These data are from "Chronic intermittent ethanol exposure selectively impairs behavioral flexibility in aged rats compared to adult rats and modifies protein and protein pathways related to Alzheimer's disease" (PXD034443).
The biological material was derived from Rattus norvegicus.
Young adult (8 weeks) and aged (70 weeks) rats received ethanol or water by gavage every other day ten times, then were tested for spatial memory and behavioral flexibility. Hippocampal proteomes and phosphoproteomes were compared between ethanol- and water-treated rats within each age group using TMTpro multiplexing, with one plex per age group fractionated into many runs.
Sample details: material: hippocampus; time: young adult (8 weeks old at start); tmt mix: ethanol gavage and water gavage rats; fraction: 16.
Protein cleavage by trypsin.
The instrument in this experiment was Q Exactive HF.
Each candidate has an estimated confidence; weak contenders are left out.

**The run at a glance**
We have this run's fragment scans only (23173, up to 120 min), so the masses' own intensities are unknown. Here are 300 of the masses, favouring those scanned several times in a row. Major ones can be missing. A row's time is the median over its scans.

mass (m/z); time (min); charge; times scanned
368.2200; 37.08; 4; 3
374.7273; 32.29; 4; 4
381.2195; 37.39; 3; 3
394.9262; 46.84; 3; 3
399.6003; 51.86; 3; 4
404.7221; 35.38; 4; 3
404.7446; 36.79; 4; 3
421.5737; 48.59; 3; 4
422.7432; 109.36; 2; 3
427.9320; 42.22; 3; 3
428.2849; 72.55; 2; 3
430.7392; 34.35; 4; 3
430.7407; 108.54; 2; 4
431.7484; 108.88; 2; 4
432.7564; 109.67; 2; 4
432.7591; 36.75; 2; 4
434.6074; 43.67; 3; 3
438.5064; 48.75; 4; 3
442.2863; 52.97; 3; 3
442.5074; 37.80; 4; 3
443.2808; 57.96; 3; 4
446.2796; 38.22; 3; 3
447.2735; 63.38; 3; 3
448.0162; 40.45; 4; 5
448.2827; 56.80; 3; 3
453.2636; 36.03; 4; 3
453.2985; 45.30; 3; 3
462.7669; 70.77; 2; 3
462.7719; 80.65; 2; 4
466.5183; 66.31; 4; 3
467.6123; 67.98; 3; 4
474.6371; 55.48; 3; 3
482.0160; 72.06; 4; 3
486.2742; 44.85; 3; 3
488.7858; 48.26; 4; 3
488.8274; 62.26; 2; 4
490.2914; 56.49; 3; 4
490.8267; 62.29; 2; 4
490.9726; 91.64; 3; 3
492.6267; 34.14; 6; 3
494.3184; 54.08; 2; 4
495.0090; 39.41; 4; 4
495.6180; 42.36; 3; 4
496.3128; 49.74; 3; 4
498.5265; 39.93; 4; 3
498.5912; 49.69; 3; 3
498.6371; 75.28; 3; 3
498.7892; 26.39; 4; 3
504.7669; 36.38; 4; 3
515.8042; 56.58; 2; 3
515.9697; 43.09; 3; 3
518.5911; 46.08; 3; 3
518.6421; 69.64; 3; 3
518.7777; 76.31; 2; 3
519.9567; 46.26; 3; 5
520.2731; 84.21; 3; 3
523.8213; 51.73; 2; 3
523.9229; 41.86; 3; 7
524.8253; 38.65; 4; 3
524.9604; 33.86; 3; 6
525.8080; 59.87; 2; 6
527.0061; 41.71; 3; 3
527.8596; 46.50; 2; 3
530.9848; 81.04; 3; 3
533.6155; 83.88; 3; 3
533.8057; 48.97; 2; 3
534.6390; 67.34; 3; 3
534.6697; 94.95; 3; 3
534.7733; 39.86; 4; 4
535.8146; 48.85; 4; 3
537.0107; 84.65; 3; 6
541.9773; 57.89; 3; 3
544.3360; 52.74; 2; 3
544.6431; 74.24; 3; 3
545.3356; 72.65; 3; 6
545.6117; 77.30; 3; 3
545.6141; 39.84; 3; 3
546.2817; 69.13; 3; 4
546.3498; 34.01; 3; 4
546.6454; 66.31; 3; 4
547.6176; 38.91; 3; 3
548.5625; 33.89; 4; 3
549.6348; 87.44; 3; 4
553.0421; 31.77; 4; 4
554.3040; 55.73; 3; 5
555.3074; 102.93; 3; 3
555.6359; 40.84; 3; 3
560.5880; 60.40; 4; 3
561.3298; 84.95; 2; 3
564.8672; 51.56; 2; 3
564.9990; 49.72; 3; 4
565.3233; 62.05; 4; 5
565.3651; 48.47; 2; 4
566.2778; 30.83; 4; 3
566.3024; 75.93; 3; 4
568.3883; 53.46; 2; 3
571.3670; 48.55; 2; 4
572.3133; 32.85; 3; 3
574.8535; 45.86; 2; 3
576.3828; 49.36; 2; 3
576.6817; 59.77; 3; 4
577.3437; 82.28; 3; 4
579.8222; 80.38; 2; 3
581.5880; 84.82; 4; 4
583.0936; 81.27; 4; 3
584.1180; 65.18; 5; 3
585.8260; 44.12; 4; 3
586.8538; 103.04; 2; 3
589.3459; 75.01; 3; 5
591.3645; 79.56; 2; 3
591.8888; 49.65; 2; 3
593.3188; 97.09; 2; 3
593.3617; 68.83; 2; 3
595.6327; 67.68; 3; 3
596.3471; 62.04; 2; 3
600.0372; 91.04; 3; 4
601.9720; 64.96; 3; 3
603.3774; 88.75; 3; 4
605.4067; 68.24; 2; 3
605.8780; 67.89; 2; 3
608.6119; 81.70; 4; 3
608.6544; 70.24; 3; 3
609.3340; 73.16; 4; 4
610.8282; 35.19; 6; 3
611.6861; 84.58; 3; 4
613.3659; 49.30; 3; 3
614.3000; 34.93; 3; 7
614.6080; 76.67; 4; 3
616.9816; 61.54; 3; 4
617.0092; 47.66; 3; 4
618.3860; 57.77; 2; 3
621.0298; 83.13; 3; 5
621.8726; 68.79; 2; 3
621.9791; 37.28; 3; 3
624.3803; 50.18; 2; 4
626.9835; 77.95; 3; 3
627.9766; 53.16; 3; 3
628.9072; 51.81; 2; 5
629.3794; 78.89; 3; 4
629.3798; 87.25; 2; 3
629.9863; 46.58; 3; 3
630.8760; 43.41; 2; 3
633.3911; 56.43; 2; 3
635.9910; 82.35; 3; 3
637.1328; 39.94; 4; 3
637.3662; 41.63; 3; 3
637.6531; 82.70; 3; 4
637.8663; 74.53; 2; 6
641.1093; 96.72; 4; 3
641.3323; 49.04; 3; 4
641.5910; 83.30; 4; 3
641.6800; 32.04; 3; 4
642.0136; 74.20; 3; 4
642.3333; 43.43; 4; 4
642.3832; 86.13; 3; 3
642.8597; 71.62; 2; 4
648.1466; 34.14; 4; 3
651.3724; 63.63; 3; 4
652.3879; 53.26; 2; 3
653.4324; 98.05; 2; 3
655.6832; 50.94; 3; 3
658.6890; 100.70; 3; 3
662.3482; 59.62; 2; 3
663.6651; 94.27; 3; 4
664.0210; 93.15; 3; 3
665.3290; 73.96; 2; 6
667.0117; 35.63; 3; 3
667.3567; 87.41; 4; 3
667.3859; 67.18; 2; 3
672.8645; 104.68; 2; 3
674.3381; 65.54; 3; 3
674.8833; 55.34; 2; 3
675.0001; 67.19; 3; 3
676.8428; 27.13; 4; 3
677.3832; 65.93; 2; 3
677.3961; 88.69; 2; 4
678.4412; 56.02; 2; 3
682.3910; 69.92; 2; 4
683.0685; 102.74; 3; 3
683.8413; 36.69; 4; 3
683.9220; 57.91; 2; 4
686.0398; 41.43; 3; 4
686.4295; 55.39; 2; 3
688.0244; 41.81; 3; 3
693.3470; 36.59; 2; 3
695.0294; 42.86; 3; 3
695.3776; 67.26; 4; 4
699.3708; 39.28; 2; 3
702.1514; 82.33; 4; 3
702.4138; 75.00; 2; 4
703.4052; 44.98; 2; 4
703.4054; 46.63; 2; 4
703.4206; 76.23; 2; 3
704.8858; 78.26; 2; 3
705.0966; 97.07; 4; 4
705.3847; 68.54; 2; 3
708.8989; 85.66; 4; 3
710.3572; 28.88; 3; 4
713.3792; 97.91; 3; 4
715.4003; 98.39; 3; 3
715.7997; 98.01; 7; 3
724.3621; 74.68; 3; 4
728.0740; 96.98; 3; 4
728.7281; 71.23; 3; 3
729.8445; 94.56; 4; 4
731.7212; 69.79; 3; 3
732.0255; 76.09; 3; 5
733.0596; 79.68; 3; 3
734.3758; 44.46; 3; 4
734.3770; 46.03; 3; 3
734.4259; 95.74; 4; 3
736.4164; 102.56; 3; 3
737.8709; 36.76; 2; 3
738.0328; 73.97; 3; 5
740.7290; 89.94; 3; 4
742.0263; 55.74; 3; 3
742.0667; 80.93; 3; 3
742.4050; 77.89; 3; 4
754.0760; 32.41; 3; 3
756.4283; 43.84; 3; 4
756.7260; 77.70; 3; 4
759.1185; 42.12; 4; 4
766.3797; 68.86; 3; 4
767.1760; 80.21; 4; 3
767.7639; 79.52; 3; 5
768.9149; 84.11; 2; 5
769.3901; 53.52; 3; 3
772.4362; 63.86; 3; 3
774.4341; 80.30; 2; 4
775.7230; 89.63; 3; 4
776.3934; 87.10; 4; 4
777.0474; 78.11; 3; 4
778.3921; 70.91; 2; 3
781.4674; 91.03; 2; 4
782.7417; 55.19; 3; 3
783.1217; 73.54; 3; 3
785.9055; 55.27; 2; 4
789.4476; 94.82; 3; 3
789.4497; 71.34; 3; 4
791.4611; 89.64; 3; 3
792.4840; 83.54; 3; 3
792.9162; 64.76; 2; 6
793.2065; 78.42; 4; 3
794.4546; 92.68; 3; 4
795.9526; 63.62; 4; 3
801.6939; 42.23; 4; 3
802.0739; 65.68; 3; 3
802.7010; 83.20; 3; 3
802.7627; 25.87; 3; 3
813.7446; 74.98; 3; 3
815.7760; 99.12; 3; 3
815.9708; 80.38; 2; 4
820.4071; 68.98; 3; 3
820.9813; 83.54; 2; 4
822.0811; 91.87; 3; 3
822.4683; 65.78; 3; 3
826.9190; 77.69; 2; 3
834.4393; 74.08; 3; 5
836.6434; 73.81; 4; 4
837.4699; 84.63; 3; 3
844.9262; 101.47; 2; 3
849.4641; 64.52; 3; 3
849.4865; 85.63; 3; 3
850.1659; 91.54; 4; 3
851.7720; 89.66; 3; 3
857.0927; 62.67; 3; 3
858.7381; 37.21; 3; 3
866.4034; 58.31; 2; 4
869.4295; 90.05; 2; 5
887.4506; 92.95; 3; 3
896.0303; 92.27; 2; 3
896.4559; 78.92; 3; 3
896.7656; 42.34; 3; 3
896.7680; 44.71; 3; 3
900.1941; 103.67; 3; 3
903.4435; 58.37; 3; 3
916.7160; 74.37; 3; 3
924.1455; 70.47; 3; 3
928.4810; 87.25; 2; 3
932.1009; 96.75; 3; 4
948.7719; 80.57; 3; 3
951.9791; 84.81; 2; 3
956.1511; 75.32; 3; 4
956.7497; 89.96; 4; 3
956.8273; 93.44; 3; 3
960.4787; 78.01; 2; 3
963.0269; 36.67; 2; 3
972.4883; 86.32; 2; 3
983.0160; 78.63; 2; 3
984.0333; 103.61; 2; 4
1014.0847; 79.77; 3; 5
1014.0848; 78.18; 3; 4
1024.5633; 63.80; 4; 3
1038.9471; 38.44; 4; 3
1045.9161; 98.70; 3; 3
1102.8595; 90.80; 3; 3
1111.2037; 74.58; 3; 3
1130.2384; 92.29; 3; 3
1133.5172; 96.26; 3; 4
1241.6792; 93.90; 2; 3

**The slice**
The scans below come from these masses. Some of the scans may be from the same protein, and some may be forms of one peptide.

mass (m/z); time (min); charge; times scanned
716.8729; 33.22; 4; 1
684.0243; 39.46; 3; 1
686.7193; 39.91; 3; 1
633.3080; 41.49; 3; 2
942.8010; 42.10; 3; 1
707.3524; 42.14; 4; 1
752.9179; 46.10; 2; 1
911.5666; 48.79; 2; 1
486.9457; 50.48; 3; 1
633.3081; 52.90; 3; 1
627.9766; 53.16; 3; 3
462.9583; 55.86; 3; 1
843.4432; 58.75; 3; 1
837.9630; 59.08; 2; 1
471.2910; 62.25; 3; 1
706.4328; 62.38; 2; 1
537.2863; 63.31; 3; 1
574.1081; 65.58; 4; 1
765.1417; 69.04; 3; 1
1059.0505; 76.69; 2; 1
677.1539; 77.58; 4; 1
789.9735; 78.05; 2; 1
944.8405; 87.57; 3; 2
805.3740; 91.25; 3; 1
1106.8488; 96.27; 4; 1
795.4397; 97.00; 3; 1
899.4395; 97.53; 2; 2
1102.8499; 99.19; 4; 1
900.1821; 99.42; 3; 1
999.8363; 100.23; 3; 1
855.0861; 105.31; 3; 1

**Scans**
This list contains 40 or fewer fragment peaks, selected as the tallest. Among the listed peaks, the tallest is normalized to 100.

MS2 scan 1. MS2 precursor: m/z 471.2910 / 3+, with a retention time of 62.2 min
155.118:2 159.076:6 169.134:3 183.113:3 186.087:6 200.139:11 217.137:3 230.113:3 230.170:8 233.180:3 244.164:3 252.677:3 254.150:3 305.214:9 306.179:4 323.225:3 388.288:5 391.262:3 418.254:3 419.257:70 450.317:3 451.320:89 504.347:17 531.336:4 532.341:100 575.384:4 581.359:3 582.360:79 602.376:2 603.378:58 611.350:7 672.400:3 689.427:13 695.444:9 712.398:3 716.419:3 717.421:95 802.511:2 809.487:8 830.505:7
Candidates, best first:
1. [+304.2071]-NIANIMK[+304.2071], 99%
Annotation: 186.087 (int. AN), 305.214 (whole tag), 391.262 (a1), 419.257 (b1), 451.320 (y1), 504.347 (a2), 532.341 (b2), 575.384 (a3), 582.360 (y2), 603.378 (b3), 689.427 (a4), 695.444 (y3), 717.421 (b4), 802.511 (a5), 809.487 (y4), 830.505 (b5)

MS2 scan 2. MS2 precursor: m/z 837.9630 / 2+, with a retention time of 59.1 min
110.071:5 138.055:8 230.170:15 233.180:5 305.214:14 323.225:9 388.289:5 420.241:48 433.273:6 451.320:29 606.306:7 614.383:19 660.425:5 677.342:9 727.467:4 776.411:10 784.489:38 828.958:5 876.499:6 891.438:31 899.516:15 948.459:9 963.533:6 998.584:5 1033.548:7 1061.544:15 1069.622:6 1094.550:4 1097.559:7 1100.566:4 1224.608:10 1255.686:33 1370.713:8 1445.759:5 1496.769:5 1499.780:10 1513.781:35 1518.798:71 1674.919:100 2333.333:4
Candidates, best first:
1. [+304.2071]-N[+0.9840]GEAVDGLYK[+304.2071], 99%
Annotation: 305.214 (whole tag), 420.241 (b1), 451.320 (y1), 606.306 (b3), 614.383 (y2), 677.342 (b4), 727.467 (y3), 776.411 (b5), 784.489 (y4), 828.958 (precursor-H2O²⁺), 891.438 (b6), 899.516 (y5), 948.459 (b7), 998.584 (y6), 1033.548 (a8), 1061.544 (b8), 1069.622 (y7), 1224.608 (b9), 1255.686 (y9), 1674.919 (precursor)

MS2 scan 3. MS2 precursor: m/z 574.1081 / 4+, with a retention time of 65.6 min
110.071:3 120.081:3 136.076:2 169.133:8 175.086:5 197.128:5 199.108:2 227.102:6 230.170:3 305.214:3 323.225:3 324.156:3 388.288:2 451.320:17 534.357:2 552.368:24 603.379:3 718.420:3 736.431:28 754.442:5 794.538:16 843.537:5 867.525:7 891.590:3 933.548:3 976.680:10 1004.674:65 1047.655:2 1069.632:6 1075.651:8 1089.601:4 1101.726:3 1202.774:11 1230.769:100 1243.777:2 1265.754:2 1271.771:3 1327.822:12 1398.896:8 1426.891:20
Candidates, best first:
1. [+304.2071]-GK[+304.2071]PLPEPVLW[+15.9949]TK[+304.2071], 90%
Annotation: 169.133 (int. PV-CO), 197.128 (int. PV), 199.108 (int. PE-CO), 227.102 (int. PE), 305.214 (whole tag), 324.156 (int. PEP), 451.320 (y1), 534.357 (y2-H2O), 552.368 (y2), 736.431 (y3-H2O), 754.442 (y3), 794.538 (b2), 867.525 (y4), 891.590 (b3), 976.680 (a4), 1004.674 (b4), 1101.726 (b5), 1202.774 (a6), 1230.769 (b6), 1327.822 (b7), 1398.896 (a8), 1426.891 (b8)

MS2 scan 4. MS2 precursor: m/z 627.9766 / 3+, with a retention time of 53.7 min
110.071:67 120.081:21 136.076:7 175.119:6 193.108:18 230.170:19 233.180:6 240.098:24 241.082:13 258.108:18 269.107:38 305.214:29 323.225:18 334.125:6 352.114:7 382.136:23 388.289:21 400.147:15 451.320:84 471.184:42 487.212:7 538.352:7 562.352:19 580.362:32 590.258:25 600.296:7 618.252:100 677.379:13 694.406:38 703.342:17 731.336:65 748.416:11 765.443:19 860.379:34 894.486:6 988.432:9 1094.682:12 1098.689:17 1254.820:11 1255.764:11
Candidates, best first:
1. HMMAFIEQEANEK[+304.2071], 99%
Annotation: 110.071 (H immonium), 120.081 (F immonium), 240.098 (int. EQ-H2O), 258.108 (int. EQ), 269.107 (b2), 305.214 (whole tag), 334.125 (int. MMA), 382.136 (b3-H2O), 400.147 (b3), 451.320 (y1), 471.184 (b4), 562.352 (y2-H2O), 580.362 (y2), 590.258 (a5), 618.252 (b5), 677.379 (y3-NH3), 694.406 (y3), 703.342 (a6), 731.336 (b6), 748.416 (y4-NH3), 765.443 (y4), 860.379 (b7), 894.486 (y5), 988.432 (b8)

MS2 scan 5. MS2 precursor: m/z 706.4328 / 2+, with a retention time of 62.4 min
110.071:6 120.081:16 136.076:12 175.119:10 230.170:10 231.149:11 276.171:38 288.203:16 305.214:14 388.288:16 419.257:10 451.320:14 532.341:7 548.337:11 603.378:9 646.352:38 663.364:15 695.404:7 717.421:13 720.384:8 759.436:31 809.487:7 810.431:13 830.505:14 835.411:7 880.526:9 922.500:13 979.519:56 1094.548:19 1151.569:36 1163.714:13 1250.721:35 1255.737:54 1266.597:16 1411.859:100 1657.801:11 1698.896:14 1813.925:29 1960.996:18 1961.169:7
Same neutral mass as scan 1, at another charge and at about the same time. The peaks in common include that scan's b1, b2, b3, b4, b5, y1 and y4.
Candidates, best first:
1. [+304.2071]-NIANIMK[+304.2071], 90%
Annotation: 305.214 (whole tag), 419.257 (b1), 451.320 (y1), 532.341 (b2), 603.378 (b3), 717.421 (b4), 809.487 (y4), 830.505 (b5), 880.526 (y5), 1411.859 (precursor)

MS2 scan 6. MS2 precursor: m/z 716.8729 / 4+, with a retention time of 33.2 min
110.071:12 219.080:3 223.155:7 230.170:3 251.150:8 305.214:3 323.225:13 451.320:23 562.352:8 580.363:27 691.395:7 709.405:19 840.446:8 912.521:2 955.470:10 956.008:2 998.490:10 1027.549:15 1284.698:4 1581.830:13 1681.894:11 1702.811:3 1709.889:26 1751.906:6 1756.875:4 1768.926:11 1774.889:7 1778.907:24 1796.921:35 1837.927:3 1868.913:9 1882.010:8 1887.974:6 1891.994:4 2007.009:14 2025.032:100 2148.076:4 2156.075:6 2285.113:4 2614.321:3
Candidates, best first:
1. [+304.2071]-HLTQQDTRPAEQSLDMEEK[+304.2071], 99%
Annotation: 110.071 (H immonium), 305.214 (whole tag), 451.320 (y1), 562.352 (y2-H2O), 580.363 (y2), 691.395 (y3-H2O), 709.405 (y3), 840.446 (y4), 912.521 (b5), 955.470 (y5), 1027.549 (b6), 1284.698 (b8), 1581.830 (b11), 1681.894 (a12), 1709.889 (b12), 1768.926 (a13), 1778.907 (b13-H2O), 1796.921 (b13), 1837.927 (y13), 1891.994 (b14-H2O), 2007.009 (b15-H2O), 2025.032 (b15), 2156.075 (b16), 2285.113 (b17)

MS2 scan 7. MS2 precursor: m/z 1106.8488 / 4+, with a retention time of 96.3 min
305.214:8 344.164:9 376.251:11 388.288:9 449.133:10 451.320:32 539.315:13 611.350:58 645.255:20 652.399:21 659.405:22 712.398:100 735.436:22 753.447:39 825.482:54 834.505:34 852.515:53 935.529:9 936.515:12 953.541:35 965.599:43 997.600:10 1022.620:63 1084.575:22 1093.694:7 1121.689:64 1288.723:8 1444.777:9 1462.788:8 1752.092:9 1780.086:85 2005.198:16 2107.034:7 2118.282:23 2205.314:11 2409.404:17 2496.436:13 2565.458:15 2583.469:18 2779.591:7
Candidates, best first:
1. [+304.2071]-AYLTVLGVPEK[+304.2071]PQISGFSSPVM[+15.9949]EGDLMQLTC[+57.0215]K[+304.2071], 98%
Annotation: 305.214 (whole tag), 344.164 (int. PVM[+15.9949]), 376.251 (b1), 449.133 (int. M[+15.9949]EGD), 451.320 (y1), 539.315 (b2), 611.350 (y2), 645.255 (int. PVM[+15.9949]EGD), 652.399 (b3), 659.405 (int. PEK[+304.2071]), 712.398 (y3), 735.436 (b4-H2O), 753.447 (b4), 825.482 (y4), 834.505 (b5-H2O), 852.515 (b5), 935.529 (y5-H2O), 936.515 (y5-NH3), 953.541 (y5), 965.599 (b6), 997.600 (int. PEK[+304.2071]PQI), 1022.620 (b7), 1084.575 (y6), 1093.694 (a8), 1121.689 (b8), 1752.092 (a11), 1780.086 (b11), 2005.198 (b13), 2118.282 (b14), 2205.314 (b15), 2409.404 (b17), 2496.436 (b18), 2565.458 (b19-H2O), 2583.469 (b19), 2779.591 (b21)

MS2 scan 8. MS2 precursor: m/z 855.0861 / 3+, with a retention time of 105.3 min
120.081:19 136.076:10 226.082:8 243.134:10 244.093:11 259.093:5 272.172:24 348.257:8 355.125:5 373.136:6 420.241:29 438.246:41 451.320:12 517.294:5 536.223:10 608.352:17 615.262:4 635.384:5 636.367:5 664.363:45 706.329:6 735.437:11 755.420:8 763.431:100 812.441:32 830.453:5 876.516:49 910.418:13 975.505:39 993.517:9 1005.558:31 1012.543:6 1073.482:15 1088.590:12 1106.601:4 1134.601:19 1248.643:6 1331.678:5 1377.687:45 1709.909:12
Candidates, best first:
1. [+304.2071]-DPFVLEENEIYGFGLPS[+79.9663]PR, 98%
Annotation: 120.081 (F immonium), 136.076 (Y immonium), 226.082 (int. EN-H2O), 243.134 (int. LE), 244.093 (int. EN), 259.093 (int. EE), 272.172 (y2), 355.125 (int. EEN-H2O), 373.136 (int. EEN), 420.241 (b1), 438.246 (y4-H3PO4), 517.294 (b2), 536.223 (y4), 608.352 (y6-H3PO4), 636.367 (a3), 664.363 (b3), 706.329 (y6), 735.437 (a4), 755.420 (y7-H3PO4), 763.431 (b4), 812.441 (y8-H3PO4), 876.516 (b5), 910.418 (y8), 975.505 (y9-H3PO4), 1005.558 (b6), 1073.482 (y9), 1088.590 (y10-H3PO4), 1106.601 (a7), 1134.601 (b7), 1248.643 (b8), 1331.678 (y12-H3PO4), 1377.687 (b9)

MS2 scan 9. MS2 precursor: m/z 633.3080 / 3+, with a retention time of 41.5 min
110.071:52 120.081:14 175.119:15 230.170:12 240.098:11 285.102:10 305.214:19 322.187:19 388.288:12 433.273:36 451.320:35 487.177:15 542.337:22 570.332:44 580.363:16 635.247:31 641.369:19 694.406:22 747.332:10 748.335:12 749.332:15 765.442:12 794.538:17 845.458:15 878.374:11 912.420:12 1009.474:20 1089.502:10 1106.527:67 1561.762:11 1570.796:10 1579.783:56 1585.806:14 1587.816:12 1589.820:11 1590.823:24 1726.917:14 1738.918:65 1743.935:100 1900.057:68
Relative to scan 4, this peptide measures about 15.99 Da heavier. Recurring here: that scan's y1, y2, y3 and y4. Moved by the same mass: scan 4's b2 to 285.102, b4 to 487.177, b6 to 747.332.
Candidates, best first:
1. HM[+15.9949]MAFIEQEANEK[+304.2071], 95%
Annotation: 110.071 (H immonium), 120.081 (F immonium), 285.102 (b2), 305.214 (whole tag), 451.320 (y1), 487.177 (b4), 580.363 (y2), 694.406 (y3), 747.332 (b6), 765.442 (y4)

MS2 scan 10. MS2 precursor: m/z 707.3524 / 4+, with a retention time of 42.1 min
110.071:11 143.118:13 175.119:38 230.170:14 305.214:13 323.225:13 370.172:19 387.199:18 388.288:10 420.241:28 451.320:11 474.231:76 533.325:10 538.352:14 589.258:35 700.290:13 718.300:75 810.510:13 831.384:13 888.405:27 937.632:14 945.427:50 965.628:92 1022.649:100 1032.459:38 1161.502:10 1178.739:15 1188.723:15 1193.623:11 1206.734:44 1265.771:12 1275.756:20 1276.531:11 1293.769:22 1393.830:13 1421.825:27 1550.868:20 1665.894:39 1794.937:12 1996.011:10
Candidates, best first:
1. [+304.2071]-DLK[+304.2071]GPSSQEDESGGIEDSPDR, 99%
Annotation: 175.119 (y1), 305.214 (whole tag), 370.172 (y3-NH3), 387.199 (y3), 420.241 (b1), 474.231 (y4), 533.325 (b2), 589.258 (y5), 700.290 (y6-H2O), 718.300 (y6), 831.384 (y7), 888.405 (y8), 937.632 (a3), 945.427 (y9), 965.628 (b3), 1022.649 (b4), 1032.459 (y10), 1161.502 (y11), 1178.739 (a6), 1188.723 (b6-H2O), 1206.734 (b6), 1265.771 (a7), 1275.756 (b7-H2O), 1276.531 (y12), 1293.769 (b7), 1393.830 (a8), 1421.825 (b8), 1550.868 (b9), 1665.894 (b10), 1794.937 (b11), 1996.011 (b14)

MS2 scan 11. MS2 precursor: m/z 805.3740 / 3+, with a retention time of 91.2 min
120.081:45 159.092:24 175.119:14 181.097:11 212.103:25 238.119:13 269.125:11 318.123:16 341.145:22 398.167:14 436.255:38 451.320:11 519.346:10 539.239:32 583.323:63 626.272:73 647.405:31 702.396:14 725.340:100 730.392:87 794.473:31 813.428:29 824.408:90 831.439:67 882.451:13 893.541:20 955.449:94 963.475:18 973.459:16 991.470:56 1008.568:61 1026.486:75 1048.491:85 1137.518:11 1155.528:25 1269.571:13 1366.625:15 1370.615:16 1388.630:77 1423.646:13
Candidates, best first:
1. [+304.2071]-MFFTC[+57.0215]GPNEAMVVSGFC[+57.0215]R, 99%
Annotation: 120.081 (F immonium), 175.119 (y1), 212.103 (int. PN), 269.125 (int. GPN), 318.123 (y2-NH3), 341.145 (int. PNE), 398.167 (int. GPNE), 436.255 (b1), 539.239 (y4), 583.323 (b2), 626.272 (y5), 702.396 (a3), 725.340 (y6), 730.392 (b3), 813.428 (b4-H2O), 824.408 (y7), 831.439 (b4), 955.449 (y8), 963.475 (a5), 973.459 (b5-H2O), 991.470 (b5), 1026.486 (y9), 1048.491 (b6), 1137.518 (y10-H2O), 1155.528 (y10), 1269.571 (y11), 1366.625 (y12), 1370.615 (b9-H2O), 1388.630 (b9), 1423.646 (y13)

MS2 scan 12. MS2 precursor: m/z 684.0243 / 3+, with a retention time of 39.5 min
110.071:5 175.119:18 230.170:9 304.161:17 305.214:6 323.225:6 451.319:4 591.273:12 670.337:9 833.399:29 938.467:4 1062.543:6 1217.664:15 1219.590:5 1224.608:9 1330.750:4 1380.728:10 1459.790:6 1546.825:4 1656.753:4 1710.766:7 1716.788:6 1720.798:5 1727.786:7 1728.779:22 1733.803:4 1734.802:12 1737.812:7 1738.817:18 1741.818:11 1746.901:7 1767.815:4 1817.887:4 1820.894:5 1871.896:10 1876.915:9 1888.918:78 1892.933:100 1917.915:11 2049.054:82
Candidates, best first:
1. [+304.2071]-SYN[+0.9840]K[+304.2071]DLESAEER, 98%
Annotation: 175.119 (y1), 304.161 (y2), 305.214 (whole tag), 591.273 (y5), 670.337 (b3), 833.399 (y7), 1217.664 (b5), 1330.750 (b6), 1380.728 (y9), 1459.790 (b7), 1546.825 (b8), 1746.901 (b10)

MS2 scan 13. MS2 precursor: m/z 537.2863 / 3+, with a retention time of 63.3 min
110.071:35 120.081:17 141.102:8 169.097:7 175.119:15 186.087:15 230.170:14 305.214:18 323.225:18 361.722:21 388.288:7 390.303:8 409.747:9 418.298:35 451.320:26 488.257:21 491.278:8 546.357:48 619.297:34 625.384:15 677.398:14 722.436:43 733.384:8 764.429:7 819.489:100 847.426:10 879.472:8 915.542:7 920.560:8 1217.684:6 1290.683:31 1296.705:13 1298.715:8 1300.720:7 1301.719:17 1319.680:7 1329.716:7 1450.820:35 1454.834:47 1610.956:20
Candidates, best first:
1. [+304.2071]-IQMSNLMNQAR, 99%
Annotation: 175.119 (y1), 305.214 (whole tag), 390.303 (a1), 418.298 (b1), 488.257 (y4), 546.357 (b2), 619.297 (y5), 677.398 (b3), 764.429 (b4)

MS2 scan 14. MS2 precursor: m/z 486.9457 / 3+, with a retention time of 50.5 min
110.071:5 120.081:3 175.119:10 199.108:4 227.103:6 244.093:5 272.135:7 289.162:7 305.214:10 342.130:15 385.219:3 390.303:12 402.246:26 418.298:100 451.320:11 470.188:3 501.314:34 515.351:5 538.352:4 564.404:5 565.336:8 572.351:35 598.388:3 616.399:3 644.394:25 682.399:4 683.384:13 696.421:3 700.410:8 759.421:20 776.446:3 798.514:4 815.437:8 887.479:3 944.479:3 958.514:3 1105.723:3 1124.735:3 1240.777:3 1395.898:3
Candidates, best first:
1. [+304.2071]-LPEDQAVINR, 99%
Annotation: 175.119 (y1), 199.108 (int. PE-CO), 227.103 (int. PE), 244.093 (int. DQ), 272.135 (y2-NH3), 289.162 (y2), 305.214 (whole tag), 342.130 (int. PED), 385.219 (y3-NH3), 390.303 (a1), 402.246 (y3), 418.298 (b1), 470.188 (int. PEDQ), 501.314 (y4), 515.351 (b2), 572.351 (y5), 616.399 (a3), 644.394 (b3), 683.384 (y6-NH3), 700.410 (y6), 759.421 (b4), 815.437 (y7), 887.479 (b5), 944.479 (y8), 958.514 (b6)

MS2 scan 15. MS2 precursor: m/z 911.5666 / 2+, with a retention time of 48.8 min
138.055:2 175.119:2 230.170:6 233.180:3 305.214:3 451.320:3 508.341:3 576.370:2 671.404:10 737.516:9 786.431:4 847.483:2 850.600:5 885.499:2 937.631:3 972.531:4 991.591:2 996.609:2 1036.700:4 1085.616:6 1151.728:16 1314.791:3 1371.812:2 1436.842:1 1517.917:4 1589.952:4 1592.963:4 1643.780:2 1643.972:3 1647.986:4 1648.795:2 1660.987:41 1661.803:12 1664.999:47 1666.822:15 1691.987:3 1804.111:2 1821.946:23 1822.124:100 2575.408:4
Candidates, best first:
1. [+304.2071]-K[+304.2071]LSDVYGK[+304.2071], 75%
Annotation: 305.214 (whole tag), 451.320 (y1), 508.341 (y2), 576.370 (b5²⁺), 671.404 (y3), 737.516 (b1), 850.600 (b2), 885.499 (y5), 937.631 (b3), 972.531 (y6), 1085.616 (y7), 1151.728 (b5), 1314.791 (b6), 1371.812 (b7), 1822.124 (precursor)

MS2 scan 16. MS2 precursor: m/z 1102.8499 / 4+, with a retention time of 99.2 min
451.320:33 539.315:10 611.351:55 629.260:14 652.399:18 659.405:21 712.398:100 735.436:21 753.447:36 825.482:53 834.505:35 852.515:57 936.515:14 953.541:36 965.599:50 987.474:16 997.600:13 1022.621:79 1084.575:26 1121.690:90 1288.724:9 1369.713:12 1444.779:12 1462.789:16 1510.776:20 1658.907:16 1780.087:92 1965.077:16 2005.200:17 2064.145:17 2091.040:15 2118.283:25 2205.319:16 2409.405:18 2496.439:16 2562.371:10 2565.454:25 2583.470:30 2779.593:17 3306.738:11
Compared with scan 7, the neutral mass is about 16.00 Da lighter. The peaks in common include scan 7's b19, b21, y1, y2, y3, y4, y5 and y6.
Candidates, best first:
1. [+304.2071]-AYLTVLGVPEK[+304.2071]PQISGFSSPVMEGDLMQLTC[+57.0215]K[+304.2071], 99%
Annotation: 451.320 (y1), 539.315 (b2), 611.351 (y2), 629.260 (int. PVMEGD), 652.399 (b3), 659.405 (int. PEK[+304.2071]), 712.398 (y3), 735.436 (b4-H2O), 753.447 (b4), 825.482 (y4), 834.505 (b5-H2O), 852.515 (b5), 936.515 (y5-NH3), 953.541 (y5), 965.599 (b6), 997.600 (int. PEK[+304.2071]PQI), 1022.621 (b7), 1084.575 (y6), 1121.690 (b8), 1369.713 (y9), 1780.087 (b11), 2005.200 (b13), 2118.283 (b14), 2205.319 (b15), 2409.405 (b17), 2496.439 (b18), 2565.454 (b19-H2O), 2583.470 (b19), 2779.593 (b21)

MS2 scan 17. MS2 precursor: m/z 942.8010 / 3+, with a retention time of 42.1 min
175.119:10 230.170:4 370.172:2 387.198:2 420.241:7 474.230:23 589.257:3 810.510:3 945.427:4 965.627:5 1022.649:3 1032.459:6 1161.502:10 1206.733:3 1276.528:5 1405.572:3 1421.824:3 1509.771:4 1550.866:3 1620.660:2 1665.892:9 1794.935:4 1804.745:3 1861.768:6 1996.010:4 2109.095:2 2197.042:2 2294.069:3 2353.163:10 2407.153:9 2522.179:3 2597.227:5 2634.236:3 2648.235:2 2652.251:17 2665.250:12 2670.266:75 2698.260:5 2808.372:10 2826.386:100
The same neutral mass as scan 10, at another charge and at about the same time. Recurring here: scan 10's y1, y3, y4, y5, y9, y10, y11 and y12.
Candidates, best first:
1. [+304.2071]-DLK[+304.2071]GPSSQEDESGGIEDSPDR, 99%
Annotation: 175.119 (y1), 370.172 (y3-NH3), 387.198 (y3), 420.241 (b1), 474.230 (y4), 589.257 (y5), 945.427 (y9), 965.627 (b3), 1022.649 (b4), 1032.459 (y10), 1161.502 (y11), 1206.733 (b6), 1276.528 (y12), 1405.572 (y13), 1421.824 (b8), 1550.866 (b9), 1620.660 (y15), 1665.892 (b10), 1794.935 (b11), 1804.745 (y17), 1861.768 (y18), 1996.010 (b14), 2109.095 (b15), 2294.069 (y19), 2353.163 (b17), 2407.153 (y20), 2826.386 (precursor)

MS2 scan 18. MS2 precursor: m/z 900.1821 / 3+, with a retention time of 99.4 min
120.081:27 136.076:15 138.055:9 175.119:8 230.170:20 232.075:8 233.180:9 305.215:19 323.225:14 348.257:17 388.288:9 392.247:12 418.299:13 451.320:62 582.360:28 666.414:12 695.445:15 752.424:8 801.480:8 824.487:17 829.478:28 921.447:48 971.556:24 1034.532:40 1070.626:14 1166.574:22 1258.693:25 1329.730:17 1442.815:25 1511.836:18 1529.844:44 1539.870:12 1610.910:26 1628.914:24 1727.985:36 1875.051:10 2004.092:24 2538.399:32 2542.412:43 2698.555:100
Candidates, best first:
1. [+304.2071]-ENYK[+304.2071]DALSVVFEIMK[+304.2071], 99%
Annotation: 120.081 (F immonium), 136.076 (Y immonium), 305.215 (whole tag), 451.320 (y1), 582.360 (y2), 695.445 (y3), 824.487 (y4), 971.556 (y5), 1070.626 (y6), 1258.693 (b5), 1329.730 (b6), 1442.815 (b7), 1511.836 (b8-H2O), 1529.844 (b8), 1610.910 (b9-H2O), 1628.914 (b9), 1727.985 (b10), 1875.051 (b11), 2004.092 (b12)

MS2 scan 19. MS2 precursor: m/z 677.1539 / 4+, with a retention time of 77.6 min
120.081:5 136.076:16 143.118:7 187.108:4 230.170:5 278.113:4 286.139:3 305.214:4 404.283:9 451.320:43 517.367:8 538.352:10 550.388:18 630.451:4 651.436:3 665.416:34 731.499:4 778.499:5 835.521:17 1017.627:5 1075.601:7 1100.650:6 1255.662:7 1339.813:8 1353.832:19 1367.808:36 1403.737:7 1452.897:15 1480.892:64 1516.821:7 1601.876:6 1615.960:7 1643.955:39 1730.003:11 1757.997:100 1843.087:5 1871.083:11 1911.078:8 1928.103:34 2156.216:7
Candidates, best first:
1. [+304.2071]-VIQQGNRPGLIYNIGIDVK[+304.2071], 99%
Annotation: 136.076 (Y immonium), 278.113 (int. YN), 286.139 (int. GID), 305.214 (whole tag), 404.283 (b1), 451.320 (y1), 517.367 (b2), 550.388 (y2), 665.416 (y3), 778.499 (y4), 835.521 (y5), 1100.650 (b7), 1339.813 (a10), 1367.808 (b10), 1452.897 (a11), 1480.892 (b11), 1615.960 (a12), 1643.955 (b12), 1730.003 (a13), 1757.997 (b13), 1843.087 (a14), 1871.083 (b14), 1911.078 (b15-NH3), 1928.103 (b15), 2156.216 (b17)

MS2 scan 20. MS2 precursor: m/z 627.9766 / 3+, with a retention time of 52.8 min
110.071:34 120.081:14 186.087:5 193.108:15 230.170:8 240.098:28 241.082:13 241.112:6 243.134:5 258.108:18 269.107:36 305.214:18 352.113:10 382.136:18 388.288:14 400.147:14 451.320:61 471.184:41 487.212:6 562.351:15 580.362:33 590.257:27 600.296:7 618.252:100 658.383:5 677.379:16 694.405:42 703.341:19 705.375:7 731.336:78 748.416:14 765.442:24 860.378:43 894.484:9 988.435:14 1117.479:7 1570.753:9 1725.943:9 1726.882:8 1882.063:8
Same precursor as scan 4. Shared peaks include that scan's b6, b7, b8, y1, y2, y3, y4 and y5.
Candidates, best first:
1. HMMAFIEQEANEK[+304.2071], 99%
Annotation: 110.071 (H immonium), 120.081 (F immonium), 186.087 (int. AN), 240.098 (int. EQ-H2O), 241.112 (a2), 243.134 (int. IE), 258.108 (int. EQ), 269.107 (b2), 305.214 (whole tag), 382.136 (b3-H2O), 400.147 (b3), 451.320 (y1), 471.184 (b4), 562.351 (y2-H2O), 580.362 (y2), 590.257 (a5), 618.252 (b5), 677.379 (y3-NH3), 694.405 (y3), 703.341 (a6), 731.336 (b6), 748.416 (y4-NH3), 765.442 (y4), 860.378 (b7), 894.484 (y5), 988.435 (b8), 1117.479 (b9)

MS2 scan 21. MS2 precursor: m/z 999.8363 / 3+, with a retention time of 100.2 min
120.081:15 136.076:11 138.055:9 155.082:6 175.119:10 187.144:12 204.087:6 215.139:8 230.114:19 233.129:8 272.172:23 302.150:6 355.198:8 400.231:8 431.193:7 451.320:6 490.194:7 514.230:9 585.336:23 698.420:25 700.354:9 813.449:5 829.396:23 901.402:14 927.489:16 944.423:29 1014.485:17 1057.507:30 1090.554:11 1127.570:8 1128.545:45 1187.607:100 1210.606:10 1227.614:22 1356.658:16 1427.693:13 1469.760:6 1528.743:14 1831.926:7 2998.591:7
Candidates, best first:
1. TQAQQTQDLLTQLTAEVAIDENWQPR, 99%
Annotation: 175.119 (y1), 187.144 (int. LT-CO), 215.139 (int. LT), 230.114 (b2), 272.172 (y2), 400.231 (y3), 700.354 (y5), 829.396 (y6), 901.402 (b8), 944.423 (y7), 1014.485 (b9), 1057.507 (y8), 1127.570 (b10), 1128.545 (y9), 1210.606 (b11-H2O), 1227.614 (y10), 1427.693 (y12), 1469.760 (b13), 1528.743 (y13)

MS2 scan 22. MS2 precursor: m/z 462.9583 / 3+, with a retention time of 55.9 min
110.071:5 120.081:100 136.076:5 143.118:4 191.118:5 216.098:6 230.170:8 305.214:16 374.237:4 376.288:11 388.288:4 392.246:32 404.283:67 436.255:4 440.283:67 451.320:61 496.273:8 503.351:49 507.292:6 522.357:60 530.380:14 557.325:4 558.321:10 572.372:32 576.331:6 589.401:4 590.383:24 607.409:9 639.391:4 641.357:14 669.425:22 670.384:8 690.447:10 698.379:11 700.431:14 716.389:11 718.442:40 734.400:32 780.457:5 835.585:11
Candidates, best first:
1. [+304.2071]-VVSQFAK[+304.2071], 99%
Annotation: 120.081 (F immonium), 216.098 (int. SQ), 305.214 (whole tag), 376.288 (a1), 404.283 (b1), 451.320 (y1), 503.351 (b2), 522.357 (y2), 572.372 (b3-H2O), 590.383 (b3), 669.425 (y3), 690.447 (a4), 700.431 (b4-H2O), 718.442 (b4), 780.457 (y4-NH3)

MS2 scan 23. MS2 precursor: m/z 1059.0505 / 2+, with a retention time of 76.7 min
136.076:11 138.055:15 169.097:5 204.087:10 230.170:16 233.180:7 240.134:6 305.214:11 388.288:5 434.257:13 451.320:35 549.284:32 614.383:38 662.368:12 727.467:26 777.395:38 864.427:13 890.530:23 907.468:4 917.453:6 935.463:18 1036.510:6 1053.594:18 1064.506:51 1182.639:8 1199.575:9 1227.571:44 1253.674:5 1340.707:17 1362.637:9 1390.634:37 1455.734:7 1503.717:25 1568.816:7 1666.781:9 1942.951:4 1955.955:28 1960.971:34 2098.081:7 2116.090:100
Candidates, best first:
1. [+304.2071]-EDIDSAEYYLYK[+304.2071], 99%
Annotation: 136.076 (Y immonium), 305.214 (whole tag), 434.257 (b1), 451.320 (y1), 549.284 (b2), 614.383 (y2), 662.368 (b3), 727.467 (y3), 777.395 (b4), 864.427 (b5), 890.530 (y4), 907.468 (a6), 917.453 (b6-H2O), 935.463 (b6), 1036.510 (a7), 1053.594 (y5), 1064.506 (b7), 1182.639 (y6), 1199.575 (a8), 1227.571 (b8), 1253.674 (y7), 1340.707 (y8), 1362.637 (a9), 1390.634 (b9), 1455.734 (y9), 1503.717 (b10), 1568.816 (y10), 1666.781 (b11)

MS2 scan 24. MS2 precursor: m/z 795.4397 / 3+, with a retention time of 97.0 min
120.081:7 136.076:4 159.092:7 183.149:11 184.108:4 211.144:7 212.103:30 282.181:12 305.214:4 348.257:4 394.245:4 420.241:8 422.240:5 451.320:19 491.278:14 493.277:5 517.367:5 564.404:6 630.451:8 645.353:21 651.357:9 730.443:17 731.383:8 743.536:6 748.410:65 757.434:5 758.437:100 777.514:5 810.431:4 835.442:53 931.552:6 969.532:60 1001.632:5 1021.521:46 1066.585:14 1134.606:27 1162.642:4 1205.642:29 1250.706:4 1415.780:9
Candidates, best first:
1. [+304.2071]-DAPGLPNPLALWSPPQGPPR, 99%
Annotation: 159.092 (W immonium), 183.149 (int. LP-CO), 184.108 (int. PN-CO), 211.144 (int. LP), 212.103 (int. PN), 282.181 (int. PLA), 305.214 (whole tag), 420.241 (b1), 422.240 (int. LPNP), 491.278 (b2), 493.277 (int. PNPLA), 645.353 (b4), 651.357 (y6), 730.443 (a5), 731.383 (y7-NH3), 748.410 (y7), 758.437 (b5), 835.442 (y8), 969.532 (b7), 1021.521 (y9), 1066.585 (b8), 1134.606 (y10), 1162.642 (b9-NH3), 1205.642 (y11), 1250.706 (b10), 1415.780 (y13)

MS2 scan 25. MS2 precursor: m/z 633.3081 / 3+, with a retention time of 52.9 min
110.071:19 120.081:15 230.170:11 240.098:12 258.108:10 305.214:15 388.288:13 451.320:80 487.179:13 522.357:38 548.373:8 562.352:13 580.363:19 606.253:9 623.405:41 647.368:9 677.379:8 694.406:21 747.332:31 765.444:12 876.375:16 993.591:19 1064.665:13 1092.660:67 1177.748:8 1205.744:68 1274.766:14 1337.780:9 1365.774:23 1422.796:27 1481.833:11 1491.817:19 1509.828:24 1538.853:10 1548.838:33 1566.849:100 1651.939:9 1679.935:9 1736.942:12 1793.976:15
The same precursor as scan 9, but 11 min later. A modification may sit on another residue here, which would move the fragments between the two sites. Recurring here: that scan's b4, b6, y1, y2, y3 and y4.
Candidates, best first:
1. HMM[+15.9949]AFIEQEANEK[+304.2071], 50%
2. HM[+15.9949]MAFIEQEANEK[+304.2071], 45%
Annotation for the first candidate: 110.071 (H immonium), 120.081 (F immonium), 305.214 (whole tag), 451.320 (y1), 487.179 (b4), 562.352 (y2-H2O), 580.363 (y2), 677.379 (y3-NH3), 694.406 (y3), 747.332 (b6), 765.444 (y4), 876.375 (b7)

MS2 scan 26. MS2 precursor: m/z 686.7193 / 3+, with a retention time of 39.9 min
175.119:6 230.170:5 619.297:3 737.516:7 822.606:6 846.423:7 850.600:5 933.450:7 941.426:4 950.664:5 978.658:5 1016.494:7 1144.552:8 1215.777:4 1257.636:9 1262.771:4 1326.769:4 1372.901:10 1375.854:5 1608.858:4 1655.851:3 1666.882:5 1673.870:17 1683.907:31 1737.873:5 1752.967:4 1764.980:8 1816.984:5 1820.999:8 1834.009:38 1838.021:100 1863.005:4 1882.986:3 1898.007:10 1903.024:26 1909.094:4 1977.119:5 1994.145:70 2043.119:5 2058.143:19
Candidates, best first:
1. [+304.2071]-K[+304.2071]IQM[+15.9949]SNLMNQAR, 90%
Annotation: 175.119 (y1), 619.297 (y5), 737.516 (b1), 822.606 (a2), 846.423 (y7), 850.600 (b2), 933.450 (y8), 950.664 (a3), 978.658 (b3), 1016.494 (y9-CH4SO), 1144.552 (y10-CH4SO), 1257.636 (y11-CH4SO), 1262.771 (b6-CH4SO), 1326.769 (b6), 1375.854 (b7-CH4SO), 2058.143 (precursor)

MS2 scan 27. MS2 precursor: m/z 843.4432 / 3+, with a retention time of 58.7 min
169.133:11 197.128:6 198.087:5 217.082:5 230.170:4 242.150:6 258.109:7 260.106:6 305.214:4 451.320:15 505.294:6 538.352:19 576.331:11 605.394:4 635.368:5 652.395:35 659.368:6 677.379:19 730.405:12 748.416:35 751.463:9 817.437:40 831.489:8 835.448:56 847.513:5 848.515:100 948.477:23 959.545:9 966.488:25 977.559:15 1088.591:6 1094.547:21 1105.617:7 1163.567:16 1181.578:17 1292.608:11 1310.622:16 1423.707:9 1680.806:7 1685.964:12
Candidates, best first:
1. [+304.2071]-AEATASMQSELQEPVNSK[+304.2071], 99%
Annotation: 169.133 (int. PV-CO), 197.128 (int. PV), 217.082 (int. SE), 242.150 (int. LQ), 258.109 (int. QE), 260.106 (int. MQ), 305.214 (whole tag), 451.320 (y1), 505.294 (b2), 538.352 (y2), 576.331 (b3), 635.368 (y3-NH3), 652.395 (y3), 659.368 (b4-H2O), 677.379 (b4), 730.405 (b5-H2O), 748.416 (b5), 751.463 (y4), 817.437 (b6-H2O), 831.489 (y5-NH3), 835.448 (b6), 848.515 (y5), 948.477 (b7-H2O), 959.545 (y6-H2O), 966.488 (b7), 977.559 (y6), 1088.591 (y7-NH3), 1094.547 (b8), 1105.617 (y7), 1163.567 (b9-H2O), 1181.578 (b9), 1292.608 (b10-H2O), 1310.622 (b10), 1423.707 (b11), 1680.806 (b13)

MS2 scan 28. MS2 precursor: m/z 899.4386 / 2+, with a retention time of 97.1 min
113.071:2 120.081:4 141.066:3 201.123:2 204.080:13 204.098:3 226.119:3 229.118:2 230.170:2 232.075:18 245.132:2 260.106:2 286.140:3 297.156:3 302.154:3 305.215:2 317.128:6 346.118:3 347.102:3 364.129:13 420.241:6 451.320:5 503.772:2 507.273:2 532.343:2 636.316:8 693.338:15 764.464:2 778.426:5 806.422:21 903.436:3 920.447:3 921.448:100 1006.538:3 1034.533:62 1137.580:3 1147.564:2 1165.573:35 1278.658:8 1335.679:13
Candidates, best first:
1. [+304.2071]-DSEGIDIMLGVC[+57.0215]AN, 99%
Annotation: 201.123 (int. ID-CO), 204.080 (int. C[+57.0215]A-CO), 204.098 (y2), 229.118 (int. ID), 232.075 (int. C[+57.0215]A), 245.132 (int. IM), 260.106 (int. VC[+57.0215]), 286.140 (int. GID), 302.154 (int. MLG), 305.215 (whole tag), 317.128 (int. GVC[+57.0215]), 346.118 (y3-H2O), 347.102 (y3-NH3), 364.129 (y3), 420.241 (b1), 507.273 (b2), 636.316 (b3), 693.338 (b4), 778.426 (a5), 806.422 (b5), 903.436 (b6-H2O), 921.448 (b6), 1006.538 (a7), 1034.533 (b7), 1137.580 (a8), 1147.564 (b8-H2O), 1165.573 (b8), 1278.658 (b9), 1335.679 (b10)

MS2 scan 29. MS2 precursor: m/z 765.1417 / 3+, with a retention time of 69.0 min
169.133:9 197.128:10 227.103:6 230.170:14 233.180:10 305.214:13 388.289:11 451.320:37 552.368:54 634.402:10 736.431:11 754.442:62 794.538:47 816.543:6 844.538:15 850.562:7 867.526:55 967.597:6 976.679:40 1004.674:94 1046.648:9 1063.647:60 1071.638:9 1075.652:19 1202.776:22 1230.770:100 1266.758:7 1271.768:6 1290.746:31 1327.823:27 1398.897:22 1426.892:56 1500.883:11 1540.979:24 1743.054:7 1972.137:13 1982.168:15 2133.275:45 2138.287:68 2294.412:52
The same neutral mass as scan 3, at another charge, but 3 min later. Recurring here: scan 3's b4, b6, b7, b8, y1, y2, y3 and y4.
Candidates, best first:
1. [+304.2071]-GK[+304.2071]PLPEPVLW[+15.9949]TK[+304.2071], 90%
Annotation: 169.133 (int. PV-CO), 197.128 (int. PV), 227.103 (int. PE), 305.214 (whole tag), 451.320 (y1), 552.368 (y2), 736.431 (y3-H2O), 754.442 (y3), 794.538 (b2), 867.526 (y4), 976.679 (a4), 1004.674 (b4), 1063.647 (y6), 1202.776 (a6), 1230.770 (b6), 1327.823 (b7), 1398.897 (a8), 1426.892 (b8)

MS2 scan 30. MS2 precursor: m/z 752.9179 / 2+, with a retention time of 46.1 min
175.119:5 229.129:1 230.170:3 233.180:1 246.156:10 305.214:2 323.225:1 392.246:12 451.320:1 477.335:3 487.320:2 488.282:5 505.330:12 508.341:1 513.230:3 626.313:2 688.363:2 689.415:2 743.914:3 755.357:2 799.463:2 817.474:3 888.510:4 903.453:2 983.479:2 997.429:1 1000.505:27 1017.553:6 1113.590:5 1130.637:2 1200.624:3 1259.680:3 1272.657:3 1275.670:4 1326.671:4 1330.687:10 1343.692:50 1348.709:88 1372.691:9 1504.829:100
Candidates, best first:
1. [+304.2071]-SIPSQAEIEAR, 99%
Annotation: 175.119 (y1), 229.129 (y2-NH3), 246.156 (y2), 305.214 (whole tag), 392.246 (b1), 477.335 (a2), 487.320 (b2-H2O), 488.282 (y4), 505.330 (b2), 513.230 (int. PSQAE), 626.313 (int. PSQAEI), 688.363 (y6), 689.415 (b4), 743.914 (precursor-H2O²⁺), 799.463 (b5-H2O), 817.474 (b5), 888.510 (b6), 903.453 (y8), 983.479 (y9-NH3), 1000.505 (y9), 1017.553 (b7), 1113.590 (y10), 1130.637 (b8), 1259.680 (b9), 1504.829 (precursor)

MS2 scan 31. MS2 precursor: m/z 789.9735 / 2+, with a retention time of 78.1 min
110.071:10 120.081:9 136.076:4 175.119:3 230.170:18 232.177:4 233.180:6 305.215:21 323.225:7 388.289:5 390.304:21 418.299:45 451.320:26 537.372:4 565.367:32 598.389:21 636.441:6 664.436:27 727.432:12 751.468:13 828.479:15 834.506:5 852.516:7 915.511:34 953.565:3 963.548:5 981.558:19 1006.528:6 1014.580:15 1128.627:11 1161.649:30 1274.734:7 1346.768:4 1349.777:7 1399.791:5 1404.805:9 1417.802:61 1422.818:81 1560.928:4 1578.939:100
Candidates, best first:
1. [+304.2071]-IFVSTEFK[+304.2071], 99%
Annotation: 120.081 (F immonium), 305.215 (whole tag), 390.304 (a1), 418.299 (b1), 451.320 (y1), 537.372 (a2), 565.367 (b2), 598.389 (y2), 636.441 (a3), 664.436 (b3), 727.432 (y3), 751.468 (b4), 828.479 (y4), 834.506 (b5-H2O), 852.516 (b5), 915.511 (y5), 953.565 (a6), 963.548 (b6-H2O), 981.558 (b6), 1014.580 (y6), 1128.627 (b7), 1161.649 (y7), 1578.939 (precursor)

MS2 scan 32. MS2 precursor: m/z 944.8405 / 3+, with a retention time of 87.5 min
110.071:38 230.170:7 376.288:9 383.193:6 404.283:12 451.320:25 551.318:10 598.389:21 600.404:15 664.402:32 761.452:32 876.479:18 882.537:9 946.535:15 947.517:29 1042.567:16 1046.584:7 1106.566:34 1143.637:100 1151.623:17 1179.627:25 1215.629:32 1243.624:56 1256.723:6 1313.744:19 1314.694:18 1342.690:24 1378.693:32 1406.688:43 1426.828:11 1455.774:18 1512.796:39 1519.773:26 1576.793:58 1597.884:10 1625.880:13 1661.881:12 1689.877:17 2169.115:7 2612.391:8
Candidates, best first:
1. [+304.2071]-VM[+15.9949]LPGQC[+57.0215]HYLGLPVADYFK[+304.2071], 99%
Annotation: 110.071 (H immonium), 376.288 (a1), 383.193 (int. PVAD), 404.283 (b1), 451.320 (y1), 551.318 (b2), 598.389 (y2), 600.404 (b3-CH4SO), 664.402 (b3), 761.452 (b4), 876.479 (y4), 882.537 (b6-CH4SO), 946.535 (b6), 947.517 (y5), 1042.567 (b7-CH4SO), 1046.584 (y6), 1106.566 (b7), 1143.637 (y7), 1179.627 (b8-CH4SO), 1215.629 (a8), 1243.624 (b8), 1256.723 (y8), 1313.744 (y9), 1342.690 (b9-CH4SO), 1378.693 (a9), 1406.688 (b9), 1426.828 (y10), 1455.774 (b10-CH4SO), 1512.796 (b11-CH4SO), 1519.773 (b10), 1576.793 (b11), 1625.880 (b12-CH4SO), 1661.881 (a12), 1689.877 (b12), 2169.115 (y16)

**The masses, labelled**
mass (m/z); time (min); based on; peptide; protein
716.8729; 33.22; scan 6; [+304.2071]-HLTQQDTRPAEQSLDMEEK[+304.2071]; Epb41l1
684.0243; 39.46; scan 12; [+304.2071]-SYN[+0.9840]K[+304.2071]DLESAEER; Psmd3
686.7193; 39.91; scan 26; [+304.2071]-K[+304.2071]IQM[+15.9949]SNLMNQAR; Atp6v1e1
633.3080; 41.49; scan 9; HM[+15.9949]MAFIEQEANEK[+304.2071]; Atp6v1e1
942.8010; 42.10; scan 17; [+304.2071]-DLK[+304.2071]GPSSQEDESGGIEDSPDR; Epb41l1
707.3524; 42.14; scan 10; [+304.2071]-DLK[+304.2071]GPSSQEDESGGIEDSPDR; Epb41l1
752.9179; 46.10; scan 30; [+304.2071]-SIPSQAEIEAR; Zfyve19
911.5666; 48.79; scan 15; [+304.2071]-K[+304.2071]LSDVYGK[+304.2071] (uncertain); -
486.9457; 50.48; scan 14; [+304.2071]-LPEDQAVINR; Dhodh
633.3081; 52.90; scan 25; HMM[+15.9949]AFIEQEANEK[+304.2071] (site uncertain); Atp6v1e1
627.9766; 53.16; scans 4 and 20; HMMAFIEQEANEK[+304.2071]; Atp6v1e1
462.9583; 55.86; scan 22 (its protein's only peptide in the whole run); [+304.2071]-VVSQFAK[+304.2071]; Mipep (rests on one peptide)
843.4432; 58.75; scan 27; [+304.2071]-AEATASMQSELQEPVNSK[+304.2071]; Vps13d
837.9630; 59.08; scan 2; [+304.2071]-N[+0.9840]GEAVDGLYK[+304.2071]; Dhodh
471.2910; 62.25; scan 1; [+304.2071]-NIANIMK[+304.2071]; Similar to prion protein interacting protein 1, isoform CRA_b (A6JZE0)
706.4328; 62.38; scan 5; [+304.2071]-NIANIMK[+304.2071]; Similar to prion protein interacting protein 1, isoform CRA_b (A6JZE0)
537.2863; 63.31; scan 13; [+304.2071]-IQMSNLMNQAR; Atp6v1e1
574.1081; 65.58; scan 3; [+304.2071]-GK[+304.2071]PLPEPVLW[+15.9949]TK[+304.2071]; Cadm2
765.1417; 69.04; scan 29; [+304.2071]-GK[+304.2071]PLPEPVLW[+15.9949]TK[+304.2071]; Cadm2
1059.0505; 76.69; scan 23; [+304.2071]-EDIDSAEYYLYK[+304.2071]; Mrps27
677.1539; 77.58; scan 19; [+304.2071]-VIQQGNRPGLIYNIGIDVK[+304.2071]; Vps13d
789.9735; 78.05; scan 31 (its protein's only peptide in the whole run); [+304.2071]-IFVSTEFK[+304.2071]; Plxna2 (rests on one peptide)
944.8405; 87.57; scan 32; [+304.2071]-VM[+15.9949]LPGQC[+57.0215]HYLGLPVADYFK[+304.2071]; Similar to prion protein interacting protein 1, isoform CRA_b (A6JZE0)
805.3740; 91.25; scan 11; [+304.2071]-MFFTC[+57.0215]GPNEAMVVSGFC[+57.0215]R; Flot1
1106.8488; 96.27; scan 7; [+304.2071]-AYLTVLGVPEK[+304.2071]PQISGFSSPVM[+15.9949]EGDLMQLTC[+57.0215]K[+304.2071]; Cadm2
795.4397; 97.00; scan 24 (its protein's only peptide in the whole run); [+304.2071]-DAPGLPNPLALWSPPQGPPR; B4galnt1 (rests on one peptide)
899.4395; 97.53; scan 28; [+304.2071]-DSEGIDIMLGVC[+57.0215]AN; Epb41l1
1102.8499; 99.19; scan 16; [+304.2071]-AYLTVLGVPEK[+304.2071]PQISGFSSPVMEGDLMQLTC[+57.0215]K[+304.2071]; Cadm2
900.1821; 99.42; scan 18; [+304.2071]-ENYK[+304.2071]DALSVVFEIMK[+304.2071]; Mrps27
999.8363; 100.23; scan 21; TQAQQTQDLLTQLTAEVAIDENWQPR; Zfyve19
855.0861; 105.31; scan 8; [+304.2071]-DPFVLEENEIYGFGLPS[+79.9663]PR; Vps13d

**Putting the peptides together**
- Scans 1, 5 and 32: 2 peptides of Similar to prion protein interacting protein 1, isoform CRA_b (LOC313535, A6JZE0). These scans cover residues 75-93 and 138-144 of its 160 residues.
- Scans 2 and 14: 2 peptides of Dihydroorotate dehydrogenase (quinone), mitochondrial (Dhodh, Q63707). These scans cover residues 100-109 and 136-145 of its 395 residues.
- Scans 3, 7, 16 and 29: 2 peptides of Cell adhesion molecule 2 (Cadm2, Q1WIM2). These scans cover residues 116-147 and 252-263 of its 435 residues.
- Scans 4, 9, 13, 20, 25 and 26: 3 peptides of V-type proton ATPase subunit E 1 (Atp6v1e1, Q6PCU2). These scans cover residues 14-26 and 69-80 of its 226 residues.
- Scans 6, 10, 17 and 28: 3 peptides of Band 4.1-like protein 1 (Epb41l1, Q9WTP0). These scans cover residues 48-66, 292-305 and 660-680 of its 879 residues.
- Scans 8, 19 and 27: 3 peptides of Vacuolar protein sorting 13 homolog D (Vps13d, A0A8I6GHP9). These scans cover residues 1353-1371, 1859-1876 and 3368-3386 of its 4390 residues.
- Scans 18 and 23: 2 peptides of Small ribosomal subunit protein mS27 (Mrps27, D4A3E8). These scans cover residues 83-94 and 155-169 of its 415 residues.
- Scans 21 and 30: 2 peptides of Zinc finger FYVE-type containing 19 (Zfyve19, A0A8I6GL48). These scans cover residues 158-168 and 214-239 of its 427 residues.